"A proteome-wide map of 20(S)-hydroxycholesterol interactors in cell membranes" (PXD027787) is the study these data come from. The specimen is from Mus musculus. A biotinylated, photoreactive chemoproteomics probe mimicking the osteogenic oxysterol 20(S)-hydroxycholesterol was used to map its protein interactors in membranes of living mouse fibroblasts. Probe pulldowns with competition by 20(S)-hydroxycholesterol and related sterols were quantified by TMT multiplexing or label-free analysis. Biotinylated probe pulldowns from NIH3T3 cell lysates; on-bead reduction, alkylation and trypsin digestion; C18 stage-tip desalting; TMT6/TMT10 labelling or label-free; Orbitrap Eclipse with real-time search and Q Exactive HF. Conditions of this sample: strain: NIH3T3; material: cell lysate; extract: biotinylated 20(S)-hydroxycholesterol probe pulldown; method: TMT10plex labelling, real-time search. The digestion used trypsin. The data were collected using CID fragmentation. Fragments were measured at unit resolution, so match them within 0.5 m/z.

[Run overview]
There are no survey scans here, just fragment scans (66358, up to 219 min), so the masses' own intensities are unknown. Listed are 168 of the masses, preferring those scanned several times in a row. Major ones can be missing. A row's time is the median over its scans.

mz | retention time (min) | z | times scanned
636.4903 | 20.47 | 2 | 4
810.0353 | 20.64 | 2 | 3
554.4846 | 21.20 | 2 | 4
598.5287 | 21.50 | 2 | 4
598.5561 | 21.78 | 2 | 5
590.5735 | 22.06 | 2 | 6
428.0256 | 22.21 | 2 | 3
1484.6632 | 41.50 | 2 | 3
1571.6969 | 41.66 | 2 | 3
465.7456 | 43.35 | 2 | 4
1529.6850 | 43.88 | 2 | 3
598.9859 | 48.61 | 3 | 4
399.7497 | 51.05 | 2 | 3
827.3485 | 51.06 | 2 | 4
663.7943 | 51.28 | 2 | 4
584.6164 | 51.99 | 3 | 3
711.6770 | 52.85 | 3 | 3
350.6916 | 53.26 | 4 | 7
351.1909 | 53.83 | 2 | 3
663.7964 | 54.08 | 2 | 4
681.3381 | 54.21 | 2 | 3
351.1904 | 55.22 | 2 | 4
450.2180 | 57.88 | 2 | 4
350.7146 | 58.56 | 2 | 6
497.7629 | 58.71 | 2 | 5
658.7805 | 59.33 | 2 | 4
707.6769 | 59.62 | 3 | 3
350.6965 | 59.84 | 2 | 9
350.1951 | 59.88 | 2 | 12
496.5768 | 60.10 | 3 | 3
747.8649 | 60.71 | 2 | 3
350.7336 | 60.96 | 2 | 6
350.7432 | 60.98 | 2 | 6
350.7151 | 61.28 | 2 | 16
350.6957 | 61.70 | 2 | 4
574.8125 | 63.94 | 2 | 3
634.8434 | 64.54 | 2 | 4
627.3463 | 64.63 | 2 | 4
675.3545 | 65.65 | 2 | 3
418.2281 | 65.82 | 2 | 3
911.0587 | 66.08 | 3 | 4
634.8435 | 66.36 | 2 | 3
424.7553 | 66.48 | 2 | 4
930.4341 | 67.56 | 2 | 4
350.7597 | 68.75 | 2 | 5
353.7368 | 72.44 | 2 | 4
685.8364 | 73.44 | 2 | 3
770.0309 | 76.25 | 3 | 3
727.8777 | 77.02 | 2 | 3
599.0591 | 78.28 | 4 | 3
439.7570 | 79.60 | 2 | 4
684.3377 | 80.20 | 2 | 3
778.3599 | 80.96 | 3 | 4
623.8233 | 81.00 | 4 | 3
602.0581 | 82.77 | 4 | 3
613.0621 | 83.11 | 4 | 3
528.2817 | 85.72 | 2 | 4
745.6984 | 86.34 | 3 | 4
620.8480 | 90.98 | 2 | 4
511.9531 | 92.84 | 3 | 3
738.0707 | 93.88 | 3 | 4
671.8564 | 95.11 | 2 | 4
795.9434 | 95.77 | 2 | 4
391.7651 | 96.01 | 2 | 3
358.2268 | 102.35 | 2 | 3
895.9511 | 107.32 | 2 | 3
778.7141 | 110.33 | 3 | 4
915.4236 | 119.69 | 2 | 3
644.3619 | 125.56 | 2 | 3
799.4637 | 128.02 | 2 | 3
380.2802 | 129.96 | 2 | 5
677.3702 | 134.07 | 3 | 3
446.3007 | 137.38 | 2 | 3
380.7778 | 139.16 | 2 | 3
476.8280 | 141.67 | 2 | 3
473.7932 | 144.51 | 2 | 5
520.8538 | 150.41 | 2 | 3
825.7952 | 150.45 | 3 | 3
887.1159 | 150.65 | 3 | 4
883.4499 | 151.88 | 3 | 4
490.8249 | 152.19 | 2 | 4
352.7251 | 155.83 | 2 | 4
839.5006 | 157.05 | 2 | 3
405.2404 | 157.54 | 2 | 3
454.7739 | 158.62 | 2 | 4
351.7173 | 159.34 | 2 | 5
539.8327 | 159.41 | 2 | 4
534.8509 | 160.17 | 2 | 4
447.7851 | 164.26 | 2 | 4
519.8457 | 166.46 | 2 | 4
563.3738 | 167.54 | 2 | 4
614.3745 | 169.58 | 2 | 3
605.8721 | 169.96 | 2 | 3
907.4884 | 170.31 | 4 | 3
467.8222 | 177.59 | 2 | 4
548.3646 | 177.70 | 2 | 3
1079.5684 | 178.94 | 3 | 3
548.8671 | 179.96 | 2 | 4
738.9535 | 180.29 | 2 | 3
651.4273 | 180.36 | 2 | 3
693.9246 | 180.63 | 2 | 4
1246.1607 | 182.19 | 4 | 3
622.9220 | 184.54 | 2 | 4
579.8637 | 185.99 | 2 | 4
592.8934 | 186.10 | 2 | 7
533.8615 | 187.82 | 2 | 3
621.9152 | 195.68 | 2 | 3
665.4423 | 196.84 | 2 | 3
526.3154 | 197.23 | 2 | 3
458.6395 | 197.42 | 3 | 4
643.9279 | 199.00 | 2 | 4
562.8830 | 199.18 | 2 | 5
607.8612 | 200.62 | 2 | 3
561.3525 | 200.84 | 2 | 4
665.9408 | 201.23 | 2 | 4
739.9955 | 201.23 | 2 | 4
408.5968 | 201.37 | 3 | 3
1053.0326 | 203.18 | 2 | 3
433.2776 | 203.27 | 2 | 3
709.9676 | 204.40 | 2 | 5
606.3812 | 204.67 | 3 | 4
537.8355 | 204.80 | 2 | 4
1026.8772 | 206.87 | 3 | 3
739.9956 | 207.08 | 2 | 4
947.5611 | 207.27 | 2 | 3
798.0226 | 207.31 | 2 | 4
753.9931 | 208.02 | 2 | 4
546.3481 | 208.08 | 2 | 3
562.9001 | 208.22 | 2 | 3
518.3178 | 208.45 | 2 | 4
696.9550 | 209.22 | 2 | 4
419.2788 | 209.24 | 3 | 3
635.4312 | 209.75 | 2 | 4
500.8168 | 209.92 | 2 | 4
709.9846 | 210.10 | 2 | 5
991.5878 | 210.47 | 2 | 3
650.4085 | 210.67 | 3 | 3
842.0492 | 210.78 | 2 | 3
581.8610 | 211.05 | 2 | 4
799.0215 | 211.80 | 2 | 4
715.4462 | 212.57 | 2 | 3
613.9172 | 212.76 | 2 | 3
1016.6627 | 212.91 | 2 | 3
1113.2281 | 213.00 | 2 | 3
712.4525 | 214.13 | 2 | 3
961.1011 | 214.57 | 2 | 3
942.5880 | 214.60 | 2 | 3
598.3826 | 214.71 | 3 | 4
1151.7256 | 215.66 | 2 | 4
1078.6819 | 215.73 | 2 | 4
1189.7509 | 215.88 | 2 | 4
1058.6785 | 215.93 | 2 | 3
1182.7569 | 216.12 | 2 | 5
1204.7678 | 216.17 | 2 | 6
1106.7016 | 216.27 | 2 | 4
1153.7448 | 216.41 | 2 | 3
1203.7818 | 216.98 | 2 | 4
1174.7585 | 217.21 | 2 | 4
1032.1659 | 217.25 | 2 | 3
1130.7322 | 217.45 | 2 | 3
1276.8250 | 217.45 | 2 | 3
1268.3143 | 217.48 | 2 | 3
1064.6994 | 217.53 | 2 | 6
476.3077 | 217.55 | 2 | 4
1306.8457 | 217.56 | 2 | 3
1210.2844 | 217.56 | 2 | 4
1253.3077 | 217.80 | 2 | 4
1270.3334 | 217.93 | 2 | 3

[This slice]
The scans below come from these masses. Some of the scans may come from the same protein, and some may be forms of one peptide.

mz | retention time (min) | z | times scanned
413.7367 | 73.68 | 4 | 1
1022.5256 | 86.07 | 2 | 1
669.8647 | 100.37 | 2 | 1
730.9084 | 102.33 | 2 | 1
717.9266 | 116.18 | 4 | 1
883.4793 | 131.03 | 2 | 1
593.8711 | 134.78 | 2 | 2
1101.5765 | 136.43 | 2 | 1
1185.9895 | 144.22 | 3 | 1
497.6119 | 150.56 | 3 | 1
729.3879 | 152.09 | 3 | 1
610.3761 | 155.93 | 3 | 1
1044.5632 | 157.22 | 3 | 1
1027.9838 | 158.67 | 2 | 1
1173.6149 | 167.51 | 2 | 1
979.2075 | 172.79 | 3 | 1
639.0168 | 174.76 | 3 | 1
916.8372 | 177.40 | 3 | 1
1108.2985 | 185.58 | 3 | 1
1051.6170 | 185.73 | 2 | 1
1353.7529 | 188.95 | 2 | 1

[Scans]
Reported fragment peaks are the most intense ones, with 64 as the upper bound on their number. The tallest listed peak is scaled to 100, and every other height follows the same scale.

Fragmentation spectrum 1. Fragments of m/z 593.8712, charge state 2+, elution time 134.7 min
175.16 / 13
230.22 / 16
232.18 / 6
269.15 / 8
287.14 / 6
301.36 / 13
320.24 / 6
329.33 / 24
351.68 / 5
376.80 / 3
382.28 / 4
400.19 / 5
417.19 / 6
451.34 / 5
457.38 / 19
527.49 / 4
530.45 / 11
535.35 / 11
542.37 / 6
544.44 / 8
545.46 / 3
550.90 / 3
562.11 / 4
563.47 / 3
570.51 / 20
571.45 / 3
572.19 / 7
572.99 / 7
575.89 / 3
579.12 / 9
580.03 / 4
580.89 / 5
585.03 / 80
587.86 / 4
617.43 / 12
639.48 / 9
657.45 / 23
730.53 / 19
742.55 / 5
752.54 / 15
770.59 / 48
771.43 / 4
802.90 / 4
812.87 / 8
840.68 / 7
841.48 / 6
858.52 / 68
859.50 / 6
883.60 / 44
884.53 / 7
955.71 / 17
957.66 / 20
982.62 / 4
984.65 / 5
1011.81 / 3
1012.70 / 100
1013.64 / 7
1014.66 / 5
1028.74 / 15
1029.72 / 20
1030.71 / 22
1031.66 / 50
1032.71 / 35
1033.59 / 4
Peak assignments: {"y1": 175.16, "y2-NH3": 287.14, "a1": 301.36, "b1": 329.33, "y3-NH3": 400.19, "y3": 417.19, "b2": 457.38, "y4": 530.45, "a3": 542.37, "b3": 570.51, "b3 M+1": 571.45, "prec-H2O^2+": 585.03, "y5": 617.43, "b4-H2O": 639.48, "b4": 657.45, "y6": 730.53, "a5": 742.55, "b5-H2O": 752.54, "b5": 770.59, "b5 M+1": 771.43, "y7": 858.52, "y7 M+1": 859.50, "b6": 883.60, "b6 M+1": 884.53, "b7": 1012.70, "b7 M+1": 1013.64}
Rank 1: (tmt)-VQLSLLER 99%
Protein: Monofunctional C1-tetrahydrofolate synthase, mitochondrial (Mthfd1l, Q3V3R1)

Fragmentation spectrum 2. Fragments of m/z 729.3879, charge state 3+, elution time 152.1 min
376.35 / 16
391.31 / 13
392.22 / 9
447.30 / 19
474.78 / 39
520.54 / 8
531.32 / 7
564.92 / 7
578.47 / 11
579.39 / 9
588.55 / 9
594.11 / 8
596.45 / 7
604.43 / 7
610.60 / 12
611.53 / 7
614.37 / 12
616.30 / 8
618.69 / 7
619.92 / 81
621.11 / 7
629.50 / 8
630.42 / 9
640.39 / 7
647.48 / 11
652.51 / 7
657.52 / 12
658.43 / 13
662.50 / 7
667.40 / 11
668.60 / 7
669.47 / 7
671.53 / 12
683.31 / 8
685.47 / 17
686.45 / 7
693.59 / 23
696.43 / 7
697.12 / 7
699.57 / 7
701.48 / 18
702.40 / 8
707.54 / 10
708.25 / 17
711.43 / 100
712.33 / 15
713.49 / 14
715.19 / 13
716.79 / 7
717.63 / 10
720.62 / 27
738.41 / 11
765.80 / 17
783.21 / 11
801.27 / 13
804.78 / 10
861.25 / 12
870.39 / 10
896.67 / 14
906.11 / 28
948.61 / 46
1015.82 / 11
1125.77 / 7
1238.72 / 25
Peak assignments: {"y1": 376.35, "y2": 447.30, "y6^2+": 474.78, "y7^2+": 531.32, "y3": 578.47, "y8^2+": 588.55, "b3-H2O": 604.43, "b9^2+": 619.92, "y4": 738.41, "y12^2+": 783.21, "b13^2+": 870.39, "b14^2+": 906.11, "y6": 948.61, "b8": 1125.77, "b9": 1238.72}
Rank 1: (tmt)-YTQQGFGNLPIC(cam)MAK(tmt) 99%
Protein: Monofunctional C1-tetrahydrofolate synthase, mitochondrial (Mthfd1l, Q3V3R1)

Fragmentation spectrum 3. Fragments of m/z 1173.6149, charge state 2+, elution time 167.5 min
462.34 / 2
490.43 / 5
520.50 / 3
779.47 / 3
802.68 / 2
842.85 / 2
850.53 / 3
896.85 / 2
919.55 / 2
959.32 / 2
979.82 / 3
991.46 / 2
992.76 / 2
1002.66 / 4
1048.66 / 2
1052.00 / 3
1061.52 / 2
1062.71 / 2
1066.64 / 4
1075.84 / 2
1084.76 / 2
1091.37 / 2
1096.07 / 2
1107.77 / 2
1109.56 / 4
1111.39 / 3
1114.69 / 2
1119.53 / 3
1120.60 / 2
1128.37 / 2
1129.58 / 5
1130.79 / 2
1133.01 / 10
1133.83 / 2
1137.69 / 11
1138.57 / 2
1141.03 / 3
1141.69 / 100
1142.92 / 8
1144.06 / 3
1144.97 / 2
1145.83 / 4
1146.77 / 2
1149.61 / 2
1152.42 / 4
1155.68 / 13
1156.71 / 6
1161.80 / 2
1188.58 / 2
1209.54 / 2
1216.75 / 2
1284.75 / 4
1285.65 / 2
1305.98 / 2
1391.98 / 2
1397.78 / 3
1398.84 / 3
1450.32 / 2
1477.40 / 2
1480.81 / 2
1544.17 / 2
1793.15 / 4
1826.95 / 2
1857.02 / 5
Peak assignments: {"a2": 462.34, "b2": 490.43, "y3": 520.50, "y5": 779.47, "b5": 802.68, "y6": 850.53, "y16^2+": 1002.66, "y8-H2O": 1048.66, "b7": 1062.71, "y8": 1066.64, "y9": 1137.69, "y9 M+1": 1138.57, "y10": 1284.75, "y10 M+1": 1285.65, "y11": 1397.78, "y11 M+1": 1398.84, "b14": 1826.95, "y15": 1857.02}
Rank 1: (tmt)-LFPNTM(ox)LFASEAC(cam)VGSK(tmt) 99%
Protein: Lysosomal acid glucosylceramidase (Gba1, P17439)

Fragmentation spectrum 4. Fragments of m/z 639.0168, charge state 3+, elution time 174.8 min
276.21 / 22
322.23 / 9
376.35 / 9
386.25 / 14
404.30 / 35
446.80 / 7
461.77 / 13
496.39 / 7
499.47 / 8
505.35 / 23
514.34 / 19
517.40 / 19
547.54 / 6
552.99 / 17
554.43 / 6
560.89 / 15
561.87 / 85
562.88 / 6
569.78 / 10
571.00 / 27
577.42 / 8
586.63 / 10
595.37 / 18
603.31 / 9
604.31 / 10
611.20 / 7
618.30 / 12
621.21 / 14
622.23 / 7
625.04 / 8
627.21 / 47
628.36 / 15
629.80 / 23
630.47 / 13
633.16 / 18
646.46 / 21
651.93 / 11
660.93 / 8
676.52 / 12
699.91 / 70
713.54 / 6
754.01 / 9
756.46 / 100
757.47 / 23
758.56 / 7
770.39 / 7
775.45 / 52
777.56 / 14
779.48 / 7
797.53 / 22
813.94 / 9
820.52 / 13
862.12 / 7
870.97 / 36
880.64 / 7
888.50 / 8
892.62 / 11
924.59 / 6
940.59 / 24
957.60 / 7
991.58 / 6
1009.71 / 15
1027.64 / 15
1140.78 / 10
Peak assignments: {"y2": 276.21, "y3-H2O": 386.25, "y3": 404.30, "b7-H2O^2+": 505.35, "b7^2+": 514.34, "y4": 517.40, "y9-H2O^2+": 560.89, "b8-H2O^2+": 561.87, "y9^2+": 569.78, "b8^2+": 571.00, "b3": 577.42, "prec-H2O^3+": 633.16, "y5": 646.46, "y11-H2O^2+": 660.93, "b4": 676.52, "b10^2+": 699.91, "y12^2+": 713.54, "b11^2+": 756.46, "y6": 775.45, "b5": 777.56, "b12^2+": 820.52, "b13-H2O^2+": 862.12, "b13^2+": 870.97, "y7": 888.50, "b6": 940.59, "y8-H2O": 957.60, "b7": 1027.64, "b8": 1140.78}
Rank 1: (tmt)-IFSVTYSLEELQTR 99%
Protein: UDP-glucuronosyltransferase 1A6 (Ugt1a6, Q64435)

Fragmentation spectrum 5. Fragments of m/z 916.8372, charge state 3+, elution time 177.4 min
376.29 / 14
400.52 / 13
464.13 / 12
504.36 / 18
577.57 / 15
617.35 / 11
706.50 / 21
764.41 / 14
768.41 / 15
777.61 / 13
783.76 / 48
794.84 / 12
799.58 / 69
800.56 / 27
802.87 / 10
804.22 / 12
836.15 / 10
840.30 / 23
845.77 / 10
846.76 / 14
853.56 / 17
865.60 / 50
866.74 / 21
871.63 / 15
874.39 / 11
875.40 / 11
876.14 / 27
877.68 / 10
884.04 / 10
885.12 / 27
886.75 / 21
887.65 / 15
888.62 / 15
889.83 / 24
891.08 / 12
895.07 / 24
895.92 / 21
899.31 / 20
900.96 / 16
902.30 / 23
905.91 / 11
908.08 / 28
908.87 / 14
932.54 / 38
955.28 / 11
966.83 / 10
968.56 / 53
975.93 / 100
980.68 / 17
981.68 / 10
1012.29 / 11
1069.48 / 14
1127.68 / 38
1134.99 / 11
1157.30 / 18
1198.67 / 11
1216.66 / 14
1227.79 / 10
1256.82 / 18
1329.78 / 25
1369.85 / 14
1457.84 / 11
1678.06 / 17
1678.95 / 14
Peak assignments: {"y1": 376.29, "y5^2+": 400.52, "y2": 504.36, "b14^2+": 783.76, "y5": 799.58, "y5 M+1": 800.56, "b15^2+ or y14-NH3^2+": 840.30, "y15^2+": 884.04, "y6": 886.75, "b18-H2O^2+": 966.83, "b18^2+": 975.93}
Rank 1: (tmt)-GFGGAM(ox)TDATALNILALSPPTQK(tmt) 90%
Protein: Lysosomal acid glucosylceramidase (Gba1, P17439)

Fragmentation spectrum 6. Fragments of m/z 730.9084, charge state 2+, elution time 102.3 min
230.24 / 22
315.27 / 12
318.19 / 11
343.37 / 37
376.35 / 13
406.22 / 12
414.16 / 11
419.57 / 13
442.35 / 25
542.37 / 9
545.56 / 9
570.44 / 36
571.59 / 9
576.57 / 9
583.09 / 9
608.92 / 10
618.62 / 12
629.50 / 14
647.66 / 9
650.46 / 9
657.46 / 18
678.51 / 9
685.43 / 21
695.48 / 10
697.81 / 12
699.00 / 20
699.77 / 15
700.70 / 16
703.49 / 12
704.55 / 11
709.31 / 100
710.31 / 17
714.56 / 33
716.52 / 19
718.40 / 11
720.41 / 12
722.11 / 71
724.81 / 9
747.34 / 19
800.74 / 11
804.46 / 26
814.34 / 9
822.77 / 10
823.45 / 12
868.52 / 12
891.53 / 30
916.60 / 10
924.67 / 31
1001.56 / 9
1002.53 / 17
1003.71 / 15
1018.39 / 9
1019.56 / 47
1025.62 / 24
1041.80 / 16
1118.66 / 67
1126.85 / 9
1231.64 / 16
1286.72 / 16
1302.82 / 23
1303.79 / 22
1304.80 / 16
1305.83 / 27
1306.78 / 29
Peak assignments: {"a1": 315.27, "y2-NH3": 318.19, "b1": 343.37, "b2": 442.35, "a3": 542.37, "b3": 570.44, "b3 M+1": 571.59, "a4": 629.50, "y5": 650.46, "b4": 657.46, "b5": 714.56, "prec-H2O^2+": 722.11, "y6": 747.34, "y7": 804.46, "y8": 891.53, "b7": 924.67, "y9-H2O": 1001.56, "y9-NH3": 1002.53, "y9": 1019.56, "b8": 1025.62, "y10": 1118.66, "b9": 1126.85, "b10": 1286.72}
Rank 1: (tmt)-LVQSGPLTTC(cam)R 99%
Protein: Beta-glucuronidase (Gusb, P12265)

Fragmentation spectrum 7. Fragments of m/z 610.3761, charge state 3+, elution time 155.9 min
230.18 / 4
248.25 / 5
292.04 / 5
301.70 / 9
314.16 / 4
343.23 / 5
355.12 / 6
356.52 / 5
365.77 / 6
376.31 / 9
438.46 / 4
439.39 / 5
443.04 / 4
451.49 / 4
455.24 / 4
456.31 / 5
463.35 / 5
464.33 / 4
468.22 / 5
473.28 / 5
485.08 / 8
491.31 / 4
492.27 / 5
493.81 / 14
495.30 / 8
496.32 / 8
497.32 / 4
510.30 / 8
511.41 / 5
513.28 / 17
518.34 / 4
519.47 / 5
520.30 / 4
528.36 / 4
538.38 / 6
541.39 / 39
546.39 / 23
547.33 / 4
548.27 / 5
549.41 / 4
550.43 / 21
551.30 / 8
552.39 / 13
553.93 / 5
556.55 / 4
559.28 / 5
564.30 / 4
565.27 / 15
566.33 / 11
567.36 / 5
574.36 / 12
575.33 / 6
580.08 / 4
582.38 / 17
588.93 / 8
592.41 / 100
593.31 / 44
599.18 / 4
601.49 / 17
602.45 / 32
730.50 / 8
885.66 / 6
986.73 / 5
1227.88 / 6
Peak assignments: {"y3^2+": 301.70, "y4^2+": 365.77, "y1": 376.31, "b8-H2O^2+": 485.08, "b8^2+": 493.81, "a4": 518.34, "b4-H2O": 528.36, "b9-H2O^2+": 541.39, "b4": 546.39, "b4 M+1": 547.33, "b9^2+": 550.43, "y3": 602.45, "y4": 730.50, "b7": 885.66, "b8": 986.73, "b10": 1227.88}
Rank 1: (tmt)-TGTGLLLTLQPEK(tmt) 99%
Protein: Lysosomal acid glucosylceramidase (Gba1, P17439)

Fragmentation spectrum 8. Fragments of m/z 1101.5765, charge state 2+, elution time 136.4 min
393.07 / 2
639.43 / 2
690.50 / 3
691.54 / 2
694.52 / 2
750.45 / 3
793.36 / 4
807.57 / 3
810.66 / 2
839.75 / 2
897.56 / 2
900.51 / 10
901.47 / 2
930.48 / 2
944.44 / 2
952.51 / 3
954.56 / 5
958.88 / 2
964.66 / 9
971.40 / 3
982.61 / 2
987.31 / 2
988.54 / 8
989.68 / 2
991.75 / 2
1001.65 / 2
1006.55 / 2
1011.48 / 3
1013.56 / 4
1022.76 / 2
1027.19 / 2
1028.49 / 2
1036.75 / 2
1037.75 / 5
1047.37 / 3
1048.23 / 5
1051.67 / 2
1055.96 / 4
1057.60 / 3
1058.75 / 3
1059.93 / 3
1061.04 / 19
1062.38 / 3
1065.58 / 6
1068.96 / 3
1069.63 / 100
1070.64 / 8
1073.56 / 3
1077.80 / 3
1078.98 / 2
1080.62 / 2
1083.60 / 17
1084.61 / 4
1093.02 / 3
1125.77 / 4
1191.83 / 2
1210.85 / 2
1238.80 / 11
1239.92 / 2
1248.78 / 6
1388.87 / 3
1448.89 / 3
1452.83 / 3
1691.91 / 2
Relative to scan 2, this peptide measures about 16.00 Da heavier. Shared peaks include scan 2's b8 and b9. Shifted by that mass: that scan's y6 to 964.66.
Peak assignments: {"b4": 750.45, "b5": 807.57, "b6": 954.56, "y6": 964.66, "b7": 1011.48, "y7": 1077.80, "y7 M+1": 1078.98, "b8": 1125.77, "b9": 1238.80, "b9 M+1": 1239.92, "y9": 1248.78, "b11": 1448.89, "y11": 1452.83}
Rank 1: (tmt)-YTQQGFGNLPIC(cam)M(ox)AK(tmt) 99%
Protein: Monofunctional C1-tetrahydrofolate synthase, mitochondrial (Mthfd1l, Q3V3R1)

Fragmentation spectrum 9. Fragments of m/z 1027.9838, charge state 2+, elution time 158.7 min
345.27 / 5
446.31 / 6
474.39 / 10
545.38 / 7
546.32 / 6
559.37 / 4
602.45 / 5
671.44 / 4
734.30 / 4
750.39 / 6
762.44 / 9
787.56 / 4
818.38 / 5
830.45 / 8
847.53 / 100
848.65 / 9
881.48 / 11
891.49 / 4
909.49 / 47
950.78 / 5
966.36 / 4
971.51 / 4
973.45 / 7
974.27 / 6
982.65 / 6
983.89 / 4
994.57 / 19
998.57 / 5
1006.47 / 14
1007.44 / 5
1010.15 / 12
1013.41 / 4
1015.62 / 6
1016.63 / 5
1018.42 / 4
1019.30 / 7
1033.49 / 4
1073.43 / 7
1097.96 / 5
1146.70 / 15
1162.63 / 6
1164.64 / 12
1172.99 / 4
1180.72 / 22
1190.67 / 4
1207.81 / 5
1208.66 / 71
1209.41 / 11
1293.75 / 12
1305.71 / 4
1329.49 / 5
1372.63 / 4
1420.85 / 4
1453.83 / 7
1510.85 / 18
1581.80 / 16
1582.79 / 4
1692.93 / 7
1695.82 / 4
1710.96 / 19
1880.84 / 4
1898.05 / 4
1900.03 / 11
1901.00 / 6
Peak assignments: {"b1": 345.27, "a2": 446.31, "b2": 474.39, "b3": 545.38, "b4": 602.45, "y7": 750.39, "b5": 762.44, "y8-NH3": 830.45, "y8": 847.53, "y8 M+1": 848.65, "a6": 881.48, "b6-H2O": 891.49, "b6": 909.49, "a7": 994.57, "y9-H2O": 1015.62, "prec-H2O^2+": 1019.30, "y9": 1033.49, "y10": 1146.70, "a8": 1180.72, "b8-H2O": 1190.67, "b8": 1208.66, "y11": 1293.75, "b9": 1305.71, "y12": 1453.83, "y13": 1510.85, "y14": 1581.80, "y14 M+1": 1582.79, "y15-H2O": 1692.93, "b13": 1695.82, "y15": 1710.96, "b15": 1880.84}
Rank 1: (tmt)-DEAGC(cam)FLWPGFGENAR 99%
Protein: a variant or close relative of Phosphoenolpyruvate carboxykinase [GTP], mitochondrial (Pck2, Q8BH04)

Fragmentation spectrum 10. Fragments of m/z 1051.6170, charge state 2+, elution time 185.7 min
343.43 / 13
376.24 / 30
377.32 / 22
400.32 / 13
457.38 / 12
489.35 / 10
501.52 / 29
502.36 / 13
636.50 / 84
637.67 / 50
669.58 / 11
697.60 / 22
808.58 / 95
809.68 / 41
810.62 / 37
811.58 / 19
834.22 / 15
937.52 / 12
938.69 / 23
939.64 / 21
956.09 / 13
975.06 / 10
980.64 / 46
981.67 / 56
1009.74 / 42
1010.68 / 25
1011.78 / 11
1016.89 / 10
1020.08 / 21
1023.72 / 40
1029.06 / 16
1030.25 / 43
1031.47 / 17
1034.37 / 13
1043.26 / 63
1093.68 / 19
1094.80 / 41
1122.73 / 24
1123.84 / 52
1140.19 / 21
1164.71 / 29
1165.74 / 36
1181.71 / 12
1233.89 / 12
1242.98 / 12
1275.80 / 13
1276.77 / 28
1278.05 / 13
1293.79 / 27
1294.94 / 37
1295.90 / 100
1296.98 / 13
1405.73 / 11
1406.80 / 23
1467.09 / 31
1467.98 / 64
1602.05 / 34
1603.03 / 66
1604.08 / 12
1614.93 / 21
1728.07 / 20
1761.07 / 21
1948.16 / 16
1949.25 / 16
Peak assignments: {"b1": 343.43, "y1": 376.24, "b2": 400.32, "y2": 489.35, "b3": 501.52, "b3 M+1": 502.36, "y3": 636.50, "a5": 669.58, "b5": 697.60, "y5": 808.58, "y5 M+1": 809.68, "b7": 938.69, "y7": 980.64, "b8": 1009.74, "b8 M+1": 1010.68, "y8": 1093.68, "b9": 1122.73, "y9": 1164.71, "y10-NH3": 1275.80, "b11-H2O": 1276.77, "b11": 1294.94, "y13": 1602.05}
Rank 1: (tmt)-LGTPVLQALGDGDFIK(tmt) 99%
Protein: Phosphoenolpyruvate carboxykinase [GTP], mitochondrial (Pck2, Q8BH04)

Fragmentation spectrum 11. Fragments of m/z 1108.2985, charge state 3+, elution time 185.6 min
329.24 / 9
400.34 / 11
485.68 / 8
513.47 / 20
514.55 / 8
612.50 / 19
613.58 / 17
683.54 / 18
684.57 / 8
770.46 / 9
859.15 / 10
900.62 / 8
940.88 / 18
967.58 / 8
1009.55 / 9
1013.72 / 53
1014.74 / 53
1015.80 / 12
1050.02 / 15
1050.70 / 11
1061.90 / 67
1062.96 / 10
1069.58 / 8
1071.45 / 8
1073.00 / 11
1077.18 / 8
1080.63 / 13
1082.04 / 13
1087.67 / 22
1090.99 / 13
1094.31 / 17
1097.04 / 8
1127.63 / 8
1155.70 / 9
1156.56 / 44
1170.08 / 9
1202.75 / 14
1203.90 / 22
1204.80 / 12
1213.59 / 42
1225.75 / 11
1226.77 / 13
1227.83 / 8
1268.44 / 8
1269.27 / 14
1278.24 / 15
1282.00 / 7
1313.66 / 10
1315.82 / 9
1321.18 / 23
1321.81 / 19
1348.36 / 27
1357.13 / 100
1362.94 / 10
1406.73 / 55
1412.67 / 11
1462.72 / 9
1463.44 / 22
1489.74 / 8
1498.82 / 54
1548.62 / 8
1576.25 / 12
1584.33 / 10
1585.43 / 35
Peak assignments: {"b1": 329.24, "b2": 400.34, "b3": 513.47, "b3 M+1": 514.55, "b4": 612.50, "b5": 683.54, "b5 M+1": 684.57, "b6": 770.46, "y10": 1013.72, "b18^2+": 1050.02, "b9-H2O": 1069.58, "b9": 1087.67, "b20^2+": 1155.70, "b10": 1202.75, "y23-H2O^2+": 1203.90, "y12": 1225.75, "y24-H2O^2+": 1268.44, "b11": 1315.82, "y25^2+": 1321.18, "y28^2+": 1462.72}
Rank 1: (tmt)-VALVASESTDLETVALLRPDGSAVVVVLNR 90%
Protein: Lysosomal acid glucosylceramidase (Gba1, P17439)

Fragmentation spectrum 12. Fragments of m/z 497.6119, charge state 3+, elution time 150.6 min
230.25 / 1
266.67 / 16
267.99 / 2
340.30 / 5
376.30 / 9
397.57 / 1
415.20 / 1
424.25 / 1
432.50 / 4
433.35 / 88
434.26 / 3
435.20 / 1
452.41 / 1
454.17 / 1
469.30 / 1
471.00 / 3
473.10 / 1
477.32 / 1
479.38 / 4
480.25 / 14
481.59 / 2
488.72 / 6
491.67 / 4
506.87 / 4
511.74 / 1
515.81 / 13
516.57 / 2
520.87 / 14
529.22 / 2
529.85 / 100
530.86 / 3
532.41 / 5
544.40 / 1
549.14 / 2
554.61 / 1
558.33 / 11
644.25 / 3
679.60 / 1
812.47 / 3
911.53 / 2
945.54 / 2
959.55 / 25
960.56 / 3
Peak assignments: {"y2^2+": 266.67, "y1": 376.30, "b7^2+": 480.25, "prec-H2O^3+": 491.67, "y2": 532.41, "b8^2+": 558.33, "b4": 644.25, "b6-H2O": 812.47, "b7": 959.55}
Rank 1: (tmt)-DDALGEERK(tmt) 95%
Protein: Cyclin-dependent kinase-like 2 (Cdkl2, Q9QUK0)

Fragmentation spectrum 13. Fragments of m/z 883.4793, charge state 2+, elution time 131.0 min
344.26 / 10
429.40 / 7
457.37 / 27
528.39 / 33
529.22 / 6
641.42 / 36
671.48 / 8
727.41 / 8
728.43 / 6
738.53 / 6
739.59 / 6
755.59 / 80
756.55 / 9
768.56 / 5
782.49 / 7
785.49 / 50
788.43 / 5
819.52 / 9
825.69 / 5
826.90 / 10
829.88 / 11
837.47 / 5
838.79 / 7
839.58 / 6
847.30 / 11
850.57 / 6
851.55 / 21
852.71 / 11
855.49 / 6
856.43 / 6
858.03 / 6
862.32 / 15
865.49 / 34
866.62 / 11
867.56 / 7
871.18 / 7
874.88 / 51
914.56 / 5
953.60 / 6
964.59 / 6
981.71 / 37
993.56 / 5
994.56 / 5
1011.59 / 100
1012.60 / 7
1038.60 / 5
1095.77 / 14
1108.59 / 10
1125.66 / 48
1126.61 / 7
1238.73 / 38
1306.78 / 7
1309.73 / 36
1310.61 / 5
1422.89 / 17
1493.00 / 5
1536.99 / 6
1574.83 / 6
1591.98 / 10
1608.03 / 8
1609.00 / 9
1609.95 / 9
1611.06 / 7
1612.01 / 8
Peak assignments: {"b1": 344.26, "a2": 429.40, "b2": 457.37, "b3": 528.39, "b3 M+1": 529.22, "b4": 641.42, "y5": 671.48, "y6": 728.43, "b5-NH3": 738.53, "b5": 755.59, "b5 M+1": 756.55, "y7-NH3": 768.56, "y7": 785.49, "prec-H2O^2+": 874.88, "y8": 914.56, "a7": 953.60, "b7-NH3": 964.59, "b7": 981.71, "y9-H2O": 993.56, "y9": 1011.59, "y9 M+1": 1012.60, "b8": 1038.60, "b9": 1095.77, "y10-NH3": 1108.59, "y10": 1125.66, "y10 M+1": 1126.61, "y11": 1238.73, "b11": 1306.78, "y12": 1309.73, "y12 M+1": 1310.61, "y13": 1422.89, "b12": 1493.00, "b13-NH3": 1574.83, "b13": 1591.98}
Rank 1: (tmt)-NLALNPEGGPNWVR 99%
Protein: Lysosomal acid glucosylceramidase (Gba1, P17439)

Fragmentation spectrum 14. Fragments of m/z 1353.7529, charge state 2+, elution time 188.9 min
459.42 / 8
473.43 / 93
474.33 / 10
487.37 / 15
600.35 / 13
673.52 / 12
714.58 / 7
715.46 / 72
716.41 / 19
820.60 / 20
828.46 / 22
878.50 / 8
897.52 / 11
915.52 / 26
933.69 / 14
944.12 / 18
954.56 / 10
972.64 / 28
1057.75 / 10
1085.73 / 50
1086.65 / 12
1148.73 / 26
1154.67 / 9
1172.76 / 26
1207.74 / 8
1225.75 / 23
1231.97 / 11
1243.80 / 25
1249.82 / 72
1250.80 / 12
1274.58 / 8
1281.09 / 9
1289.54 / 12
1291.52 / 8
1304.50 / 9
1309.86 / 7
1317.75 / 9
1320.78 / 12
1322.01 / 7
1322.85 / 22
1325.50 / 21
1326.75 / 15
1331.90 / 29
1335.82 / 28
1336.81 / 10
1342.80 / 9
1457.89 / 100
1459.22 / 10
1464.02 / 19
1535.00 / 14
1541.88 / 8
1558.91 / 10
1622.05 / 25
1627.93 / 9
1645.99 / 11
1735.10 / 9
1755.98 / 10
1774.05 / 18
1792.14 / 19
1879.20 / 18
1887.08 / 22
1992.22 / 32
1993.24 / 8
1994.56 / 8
Peak assignments: {"a3": 459.42, "y2": 473.43, "y2 M+1": 474.33, "b3": 487.37, "b4": 600.35, "y4": 673.52, "b5": 715.46, "b5 M+1": 716.41, "y5": 820.60, "b6": 828.46, "b7-H2O": 897.52, "b7": 915.52, "y6": 933.69, "b8-H2O": 954.56, "b8": 972.64, "a9": 1057.75, "b9": 1085.73, "b9 M+1": 1086.65, "y8": 1148.73, "b10-H2O": 1154.67, "b10": 1172.76, "b11-H2O": 1225.75, "b11": 1243.80, "y9": 1249.82, "y9 M+1": 1250.80, "b12": 1342.80, "b13": 1457.89, "y11": 1464.02, "y12": 1535.00, "b14-NH3": 1541.88, "b14": 1558.91, "y13": 1622.05, "b15-H2O": 1627.93, "b15": 1645.99, "y14": 1735.10, "b16-H2O": 1755.98, "b16": 1774.05, "y15": 1792.14, "y16": 1879.20, "b17": 1887.08, "y17": 1992.22, "y17 M+1": 1993.24}
Rank 1: (tmt)-EGALDLSGLSAVDTSQLFSIPK(tmt) 99%
Protein: Phosphoenolpyruvate carboxykinase [GTP], mitochondrial (Pck2, Q8BH04)

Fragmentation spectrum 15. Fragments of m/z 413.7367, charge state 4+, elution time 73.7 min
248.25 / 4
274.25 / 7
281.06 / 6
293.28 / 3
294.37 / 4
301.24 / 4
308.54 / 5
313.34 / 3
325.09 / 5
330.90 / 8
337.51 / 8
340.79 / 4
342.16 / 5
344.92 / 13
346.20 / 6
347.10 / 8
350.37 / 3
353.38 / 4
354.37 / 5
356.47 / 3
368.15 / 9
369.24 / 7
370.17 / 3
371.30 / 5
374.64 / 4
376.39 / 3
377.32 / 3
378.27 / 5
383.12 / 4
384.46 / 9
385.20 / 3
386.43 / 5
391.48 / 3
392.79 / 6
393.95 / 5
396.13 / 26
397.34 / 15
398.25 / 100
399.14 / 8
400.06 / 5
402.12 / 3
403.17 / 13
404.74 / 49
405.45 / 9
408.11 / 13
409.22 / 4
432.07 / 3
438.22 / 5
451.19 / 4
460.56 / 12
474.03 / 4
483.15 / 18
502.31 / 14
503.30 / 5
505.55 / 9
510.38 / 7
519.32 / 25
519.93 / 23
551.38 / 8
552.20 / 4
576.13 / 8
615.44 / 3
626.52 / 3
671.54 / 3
Peak assignments: {"y2": 274.25, "b1": 301.24, "b4^2+": 344.92, "b8^3+ or b5-H2O^2+": 384.46, "y3": 403.17, "b2": 438.22, "b10^3+": 460.56, "y8^2+": 483.15, "y4": 502.31, "y4 M+1": 503.30, "b7^2+": 519.32, "b3 or y9^2+": 551.38, "y5": 615.44}
Rank 1: (tmt)-AHLHPDHLVEVR 99%
Protein: Oxysterol-binding protein-related protein 11 (Osbpl11, Q8CI95)

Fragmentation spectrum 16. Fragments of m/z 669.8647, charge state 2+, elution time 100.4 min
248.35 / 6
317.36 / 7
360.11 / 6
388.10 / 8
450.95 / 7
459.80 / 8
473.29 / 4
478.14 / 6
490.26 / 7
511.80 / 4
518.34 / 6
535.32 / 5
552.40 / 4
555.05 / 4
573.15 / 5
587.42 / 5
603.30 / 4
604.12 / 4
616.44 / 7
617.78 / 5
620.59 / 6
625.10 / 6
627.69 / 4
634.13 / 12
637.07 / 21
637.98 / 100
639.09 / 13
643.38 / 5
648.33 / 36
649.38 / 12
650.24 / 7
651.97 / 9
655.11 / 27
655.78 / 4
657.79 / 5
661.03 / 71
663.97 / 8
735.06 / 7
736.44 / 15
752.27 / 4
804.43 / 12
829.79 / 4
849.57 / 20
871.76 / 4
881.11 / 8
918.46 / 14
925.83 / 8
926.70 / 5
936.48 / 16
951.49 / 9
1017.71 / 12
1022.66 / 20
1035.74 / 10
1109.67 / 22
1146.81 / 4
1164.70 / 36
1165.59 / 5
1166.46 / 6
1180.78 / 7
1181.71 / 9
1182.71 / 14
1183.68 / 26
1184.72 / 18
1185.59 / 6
Peak assignments: {"b1": 317.36, "b2": 388.10, "y4-NH3": 473.29, "y4": 490.26, "y9^2+": 511.80, "b3": 535.32, "y5": 603.30, "prec-H2O^2+": 661.03, "b5": 736.44, "y7": 804.43, "b6": 849.57, "b7-H2O": 918.46, "b7": 936.48, "y8": 951.49, "b8-H2O": 1017.71, "y9": 1022.66, "b8": 1035.74, "b9": 1164.70, "b9 M+1": 1165.59}
Rank 1: (tmt)-SAFNSISVER 99%
Protein: Oxysterol-binding protein-related protein 3 (Osbpl3, Q9DBS9)

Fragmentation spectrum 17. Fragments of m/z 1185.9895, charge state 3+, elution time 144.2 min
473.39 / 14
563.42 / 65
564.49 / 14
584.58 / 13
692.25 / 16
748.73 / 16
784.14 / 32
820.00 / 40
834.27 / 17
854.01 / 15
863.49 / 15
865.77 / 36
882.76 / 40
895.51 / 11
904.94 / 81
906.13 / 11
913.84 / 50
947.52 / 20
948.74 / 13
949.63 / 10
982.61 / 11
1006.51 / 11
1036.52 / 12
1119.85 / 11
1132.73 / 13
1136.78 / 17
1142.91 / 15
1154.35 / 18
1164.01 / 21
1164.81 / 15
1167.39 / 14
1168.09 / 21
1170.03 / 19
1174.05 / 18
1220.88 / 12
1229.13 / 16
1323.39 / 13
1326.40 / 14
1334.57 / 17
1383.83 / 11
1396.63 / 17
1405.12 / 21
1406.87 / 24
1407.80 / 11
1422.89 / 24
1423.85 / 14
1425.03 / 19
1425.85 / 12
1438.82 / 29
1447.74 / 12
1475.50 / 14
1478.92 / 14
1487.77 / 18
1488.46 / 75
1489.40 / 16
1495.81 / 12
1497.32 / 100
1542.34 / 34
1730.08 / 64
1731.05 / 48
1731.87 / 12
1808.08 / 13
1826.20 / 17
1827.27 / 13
Peak assignments: {"b3": 473.39, "y5": 563.42, "y5 M+1": 564.49, "b10^2+": 692.25, "b11^2+": 748.73, "b12^2+": 784.14, "y8": 834.27, "y17^2+": 865.77, "b15^2+": 913.84, "y10": 1006.51, "y11": 1119.85, "b20^2+": 1168.09, "y12": 1220.88, "y27^2+": 1334.57, "b25^2+": 1396.63, "b26^2+": 1447.74, "y14 or b11-NH3": 1478.92, "b27-H2O^2+": 1487.77, "b11": 1495.81, "b27^2+": 1497.32, "y29^2+": 1542.34, "y17": 1730.08, "y17 M+1": 1731.05, "b15-H2O": 1808.08, "b15": 1826.20, "b15 M+1": 1827.27}
Rank 1: (tmt)-GADGK(tmt)PPSLTLAASTPGPEETLTAATVPPPPR as its M+1 isotope 99%
Protein: Protein PRRC2A (Prrc2a, Q7TSC1)

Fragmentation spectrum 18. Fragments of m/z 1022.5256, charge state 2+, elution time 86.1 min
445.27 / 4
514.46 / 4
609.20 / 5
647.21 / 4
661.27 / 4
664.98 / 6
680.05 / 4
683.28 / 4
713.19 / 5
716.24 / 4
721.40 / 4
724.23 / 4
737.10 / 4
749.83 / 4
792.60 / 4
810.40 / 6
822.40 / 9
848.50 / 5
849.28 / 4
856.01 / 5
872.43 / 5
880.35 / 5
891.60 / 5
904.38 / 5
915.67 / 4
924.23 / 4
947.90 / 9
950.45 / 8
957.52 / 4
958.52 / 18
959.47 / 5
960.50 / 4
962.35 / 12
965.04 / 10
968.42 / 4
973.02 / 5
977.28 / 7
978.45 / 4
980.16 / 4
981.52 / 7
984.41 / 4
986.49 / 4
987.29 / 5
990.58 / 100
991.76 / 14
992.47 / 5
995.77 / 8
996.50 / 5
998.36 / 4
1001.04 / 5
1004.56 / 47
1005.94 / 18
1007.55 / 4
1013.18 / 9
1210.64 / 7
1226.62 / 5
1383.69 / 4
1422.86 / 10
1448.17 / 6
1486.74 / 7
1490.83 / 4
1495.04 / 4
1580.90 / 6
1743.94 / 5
Peak assignments: {"y20^2+": 872.43, "b8-NH3": 880.35, "y9": 891.60, "b9-H2O": 950.45, "y10": 962.35, "b9": 968.42, "b10-H2O": 1007.55, "prec-H2O^2+": 1013.18, "b13": 1210.64, "y17": 1486.74, "y20": 1743.94}
Rank 1: (tmt)-AVGTPGANAGGAGPGISAM(ox)SR 85%
Protein: Protein PRRC2A (Prrc2a, Q7TSC1)

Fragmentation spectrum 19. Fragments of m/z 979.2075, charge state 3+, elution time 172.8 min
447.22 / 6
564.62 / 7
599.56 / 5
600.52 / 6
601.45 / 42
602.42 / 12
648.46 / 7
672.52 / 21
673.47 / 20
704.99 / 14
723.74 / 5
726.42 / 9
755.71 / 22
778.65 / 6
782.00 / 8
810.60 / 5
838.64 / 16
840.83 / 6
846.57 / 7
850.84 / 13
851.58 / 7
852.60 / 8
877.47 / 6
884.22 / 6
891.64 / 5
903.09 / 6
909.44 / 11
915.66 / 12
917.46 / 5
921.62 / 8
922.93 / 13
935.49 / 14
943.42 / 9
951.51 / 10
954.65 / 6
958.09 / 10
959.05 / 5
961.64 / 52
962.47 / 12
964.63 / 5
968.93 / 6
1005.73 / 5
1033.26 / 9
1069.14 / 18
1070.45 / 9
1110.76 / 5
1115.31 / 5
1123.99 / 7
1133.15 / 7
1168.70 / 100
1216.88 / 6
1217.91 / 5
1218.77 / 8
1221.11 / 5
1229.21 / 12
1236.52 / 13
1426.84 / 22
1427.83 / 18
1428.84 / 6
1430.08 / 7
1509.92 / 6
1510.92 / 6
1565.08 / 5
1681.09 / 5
Peak assignments: {"y4": 601.45, "y5": 672.52, "b12-H2O^2+": 704.99, "y13^2+": 755.71, "b14-H2O^2+": 782.00, "y15-H2O^2+": 846.57, "b17^2+": 954.65, "b22^2+": 1216.88, "b23-H2O^2+": 1236.52, "b12": 1426.84, "b12 M+1": 1427.83, "y13": 1509.92, "y13 M+1": 1510.92}
Rank 1: (tmt)-GEVSAPDLEVSLPGVEVDIQAPGAK(tmt) 90%
Protein: AHNAK nucleoprotein 2 (Ahnak2, A0A7N9VR94)

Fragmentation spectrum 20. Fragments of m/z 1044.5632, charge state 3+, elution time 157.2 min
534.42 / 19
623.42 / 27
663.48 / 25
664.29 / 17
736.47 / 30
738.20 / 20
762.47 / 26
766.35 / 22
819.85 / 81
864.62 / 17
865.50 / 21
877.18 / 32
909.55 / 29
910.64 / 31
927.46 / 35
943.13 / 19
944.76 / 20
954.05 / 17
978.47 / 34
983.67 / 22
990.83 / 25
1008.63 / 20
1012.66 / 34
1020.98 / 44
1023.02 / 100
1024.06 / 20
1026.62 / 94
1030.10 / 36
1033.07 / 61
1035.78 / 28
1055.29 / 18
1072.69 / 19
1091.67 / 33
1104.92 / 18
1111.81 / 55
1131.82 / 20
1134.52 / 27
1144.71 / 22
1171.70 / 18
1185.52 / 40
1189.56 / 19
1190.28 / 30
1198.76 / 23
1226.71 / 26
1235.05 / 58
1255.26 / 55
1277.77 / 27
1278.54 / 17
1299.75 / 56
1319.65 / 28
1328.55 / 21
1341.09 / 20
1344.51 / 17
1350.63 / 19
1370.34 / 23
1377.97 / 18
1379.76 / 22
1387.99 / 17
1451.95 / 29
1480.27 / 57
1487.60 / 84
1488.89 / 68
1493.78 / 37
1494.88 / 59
Peak assignments: {"y3": 534.42, "b3": 623.42, "y4": 663.48, "b4": 736.47, "y5": 762.47, "y10^2+": 819.85, "b5": 864.62, "y11^2+": 877.18, "y6": 909.55, "y12^2+": 927.46, "b6": 978.47, "y14^2+": 1020.98, "b14^2+": 1055.29, "b7": 1091.67, "b15^2+": 1111.81, "y16^2+": 1134.52, "b16^2+": 1185.52, "b17^2+": 1235.05, "b9": 1277.77, "y19^2+": 1319.65, "b11": 1493.78}
Rank 1: (tmt)-YTELQNLGETDEEK(tmt)LFVETGK(tmt) as its M+1 isotope 35%; or (tmt)-YTELQN(deam)LGETDEEK(tmt)LFVETGK(tmt) 15%; or (tmt)-YTELQ(deam)NLGETDEEK(tmt)LFVETGK(tmt) 5%
Protein: Small ribosomal subunit protein mS23 (Mrps23, Q8VE22), if the peptide is right

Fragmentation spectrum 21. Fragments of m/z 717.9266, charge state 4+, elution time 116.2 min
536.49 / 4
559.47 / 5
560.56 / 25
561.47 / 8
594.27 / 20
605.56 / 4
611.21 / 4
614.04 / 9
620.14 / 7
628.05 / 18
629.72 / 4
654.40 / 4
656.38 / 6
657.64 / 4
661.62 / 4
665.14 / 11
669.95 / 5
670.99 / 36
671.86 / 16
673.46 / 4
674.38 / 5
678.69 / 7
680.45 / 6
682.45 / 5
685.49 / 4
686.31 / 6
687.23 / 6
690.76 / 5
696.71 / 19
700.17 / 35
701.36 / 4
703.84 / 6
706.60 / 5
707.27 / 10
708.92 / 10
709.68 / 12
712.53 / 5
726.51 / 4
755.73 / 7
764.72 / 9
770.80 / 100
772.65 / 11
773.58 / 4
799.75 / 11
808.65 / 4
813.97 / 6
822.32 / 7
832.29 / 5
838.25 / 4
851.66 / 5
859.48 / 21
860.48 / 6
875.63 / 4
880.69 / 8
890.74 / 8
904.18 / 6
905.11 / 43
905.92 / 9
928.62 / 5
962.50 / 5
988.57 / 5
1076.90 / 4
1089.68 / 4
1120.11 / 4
Peak assignments: {"b3": 559.47, "y3": 560.56, "y3 M+1": 561.47, "b9^2+ or y10^3+": 594.27, "y7^2+": 614.04, "y11^3+": 628.05, "y12^3+": 670.99, "b13^3+": 700.17, "b15^3+": 770.80, "y5 or b10^2+": 772.65, "b6": 859.48, "b6 M+1": 860.48, "b7": 988.57, "b8": 1089.68}
Rank 1: (tmt)-SLEQGDETPK(tmt)VPK(tmt)PDALK(tmt) 99%
Protein: Protein PRRC2A (Prrc2a, Q7TSC1)

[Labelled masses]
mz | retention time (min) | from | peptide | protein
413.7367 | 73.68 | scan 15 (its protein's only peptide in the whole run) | (tmt)-AHLHPDHLVEVR | Osbpl11 (rests on one peptide)
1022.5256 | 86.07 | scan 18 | (tmt)-AVGTPGANAGGAGPGISAM(ox)SR | Prrc2a
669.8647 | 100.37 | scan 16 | (tmt)-SAFNSISVER | Osbpl3
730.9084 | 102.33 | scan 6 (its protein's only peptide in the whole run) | (tmt)-LVQSGPLTTC(cam)R | Gusb (rests on one peptide)
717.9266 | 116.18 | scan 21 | (tmt)-SLEQGDETPK(tmt)VPK(tmt)PDALK(tmt) | Prrc2a
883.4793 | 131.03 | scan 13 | (tmt)-NLALNPEGGPNWVR | Gba1
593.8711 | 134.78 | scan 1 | (tmt)-VQLSLLER | Mthfd1l
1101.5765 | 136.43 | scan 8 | (tmt)-YTQQGFGNLPIC(cam)M(ox)AK(tmt) | Mthfd1l
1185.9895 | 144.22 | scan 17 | (tmt)-GADGK(tmt)PPSLTLAASTPGPEETLTAATVPPPPR as its M+1 isotope | Prrc2a
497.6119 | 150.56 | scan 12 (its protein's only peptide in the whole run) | (tmt)-DDALGEERK(tmt) | Cdkl2 (rests on one peptide)
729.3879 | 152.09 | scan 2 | (tmt)-YTQQGFGNLPIC(cam)MAK(tmt) | Mthfd1l
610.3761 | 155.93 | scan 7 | (tmt)-TGTGLLLTLQPEK(tmt) | Gba1
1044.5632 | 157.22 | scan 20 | (tmt)-YTELQNLGETDEEK(tmt)LFVETGK(tmt) as its M+1 isotope (only a guess) | Mrps23, if the peptide is right
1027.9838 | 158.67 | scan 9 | (tmt)-DEAGC(cam)FLWPGFGENAR | a variant or close relative of Pck2
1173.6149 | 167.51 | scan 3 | (tmt)-LFPNTM(ox)LFASEAC(cam)VGSK(tmt) | Gba1
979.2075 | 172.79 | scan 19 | (tmt)-GEVSAPDLEVSLPGVEVDIQAPGAK(tmt) | Ahnak2
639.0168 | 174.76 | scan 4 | (tmt)-IFSVTYSLEELQTR | Ugt1a6
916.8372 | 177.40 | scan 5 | (tmt)-GFGGAM(ox)TDATALNILALSPPTQK(tmt) | Gba1
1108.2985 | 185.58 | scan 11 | (tmt)-VALVASESTDLETVALLRPDGSAVVVVLNR | Gba1
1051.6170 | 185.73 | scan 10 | (tmt)-LGTPVLQALGDGDFIK(tmt) | Pck2
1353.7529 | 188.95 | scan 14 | (tmt)-EGALDLSGLSAVDTSQLFSIPK(tmt) | Pck2

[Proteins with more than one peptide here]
- Scans 1, 2 and 8: 2 peptides of Monofunctional C1-tetrahydrofolate synthase, mitochondrial (Mthfd1l, Q3V3R1). These scans cover residues 397-404 and 894-908 of its 977 residues.
- Scans 3, 5, 7, 11 and 13: 5 peptides of Lysosomal acid glucosylceramidase (Gba1, P17439). These scans cover residues 80-92, 99-121, 348-364, 400-413 and 452-481 of its 515 residues.
- Scans 9, 10 and 14: 3 peptides of Phosphoenolpyruvate carboxykinase [GTP], mitochondrial (Pck2, Q8BH04) or of its close relatives.
- Scans 17, 18 and 21: 3 peptides of Protein PRRC2A (Prrc2a, Q7TSC1). These scans cover residues 967-984, 1265-1296 and 1346-1366 of its 2158 residues.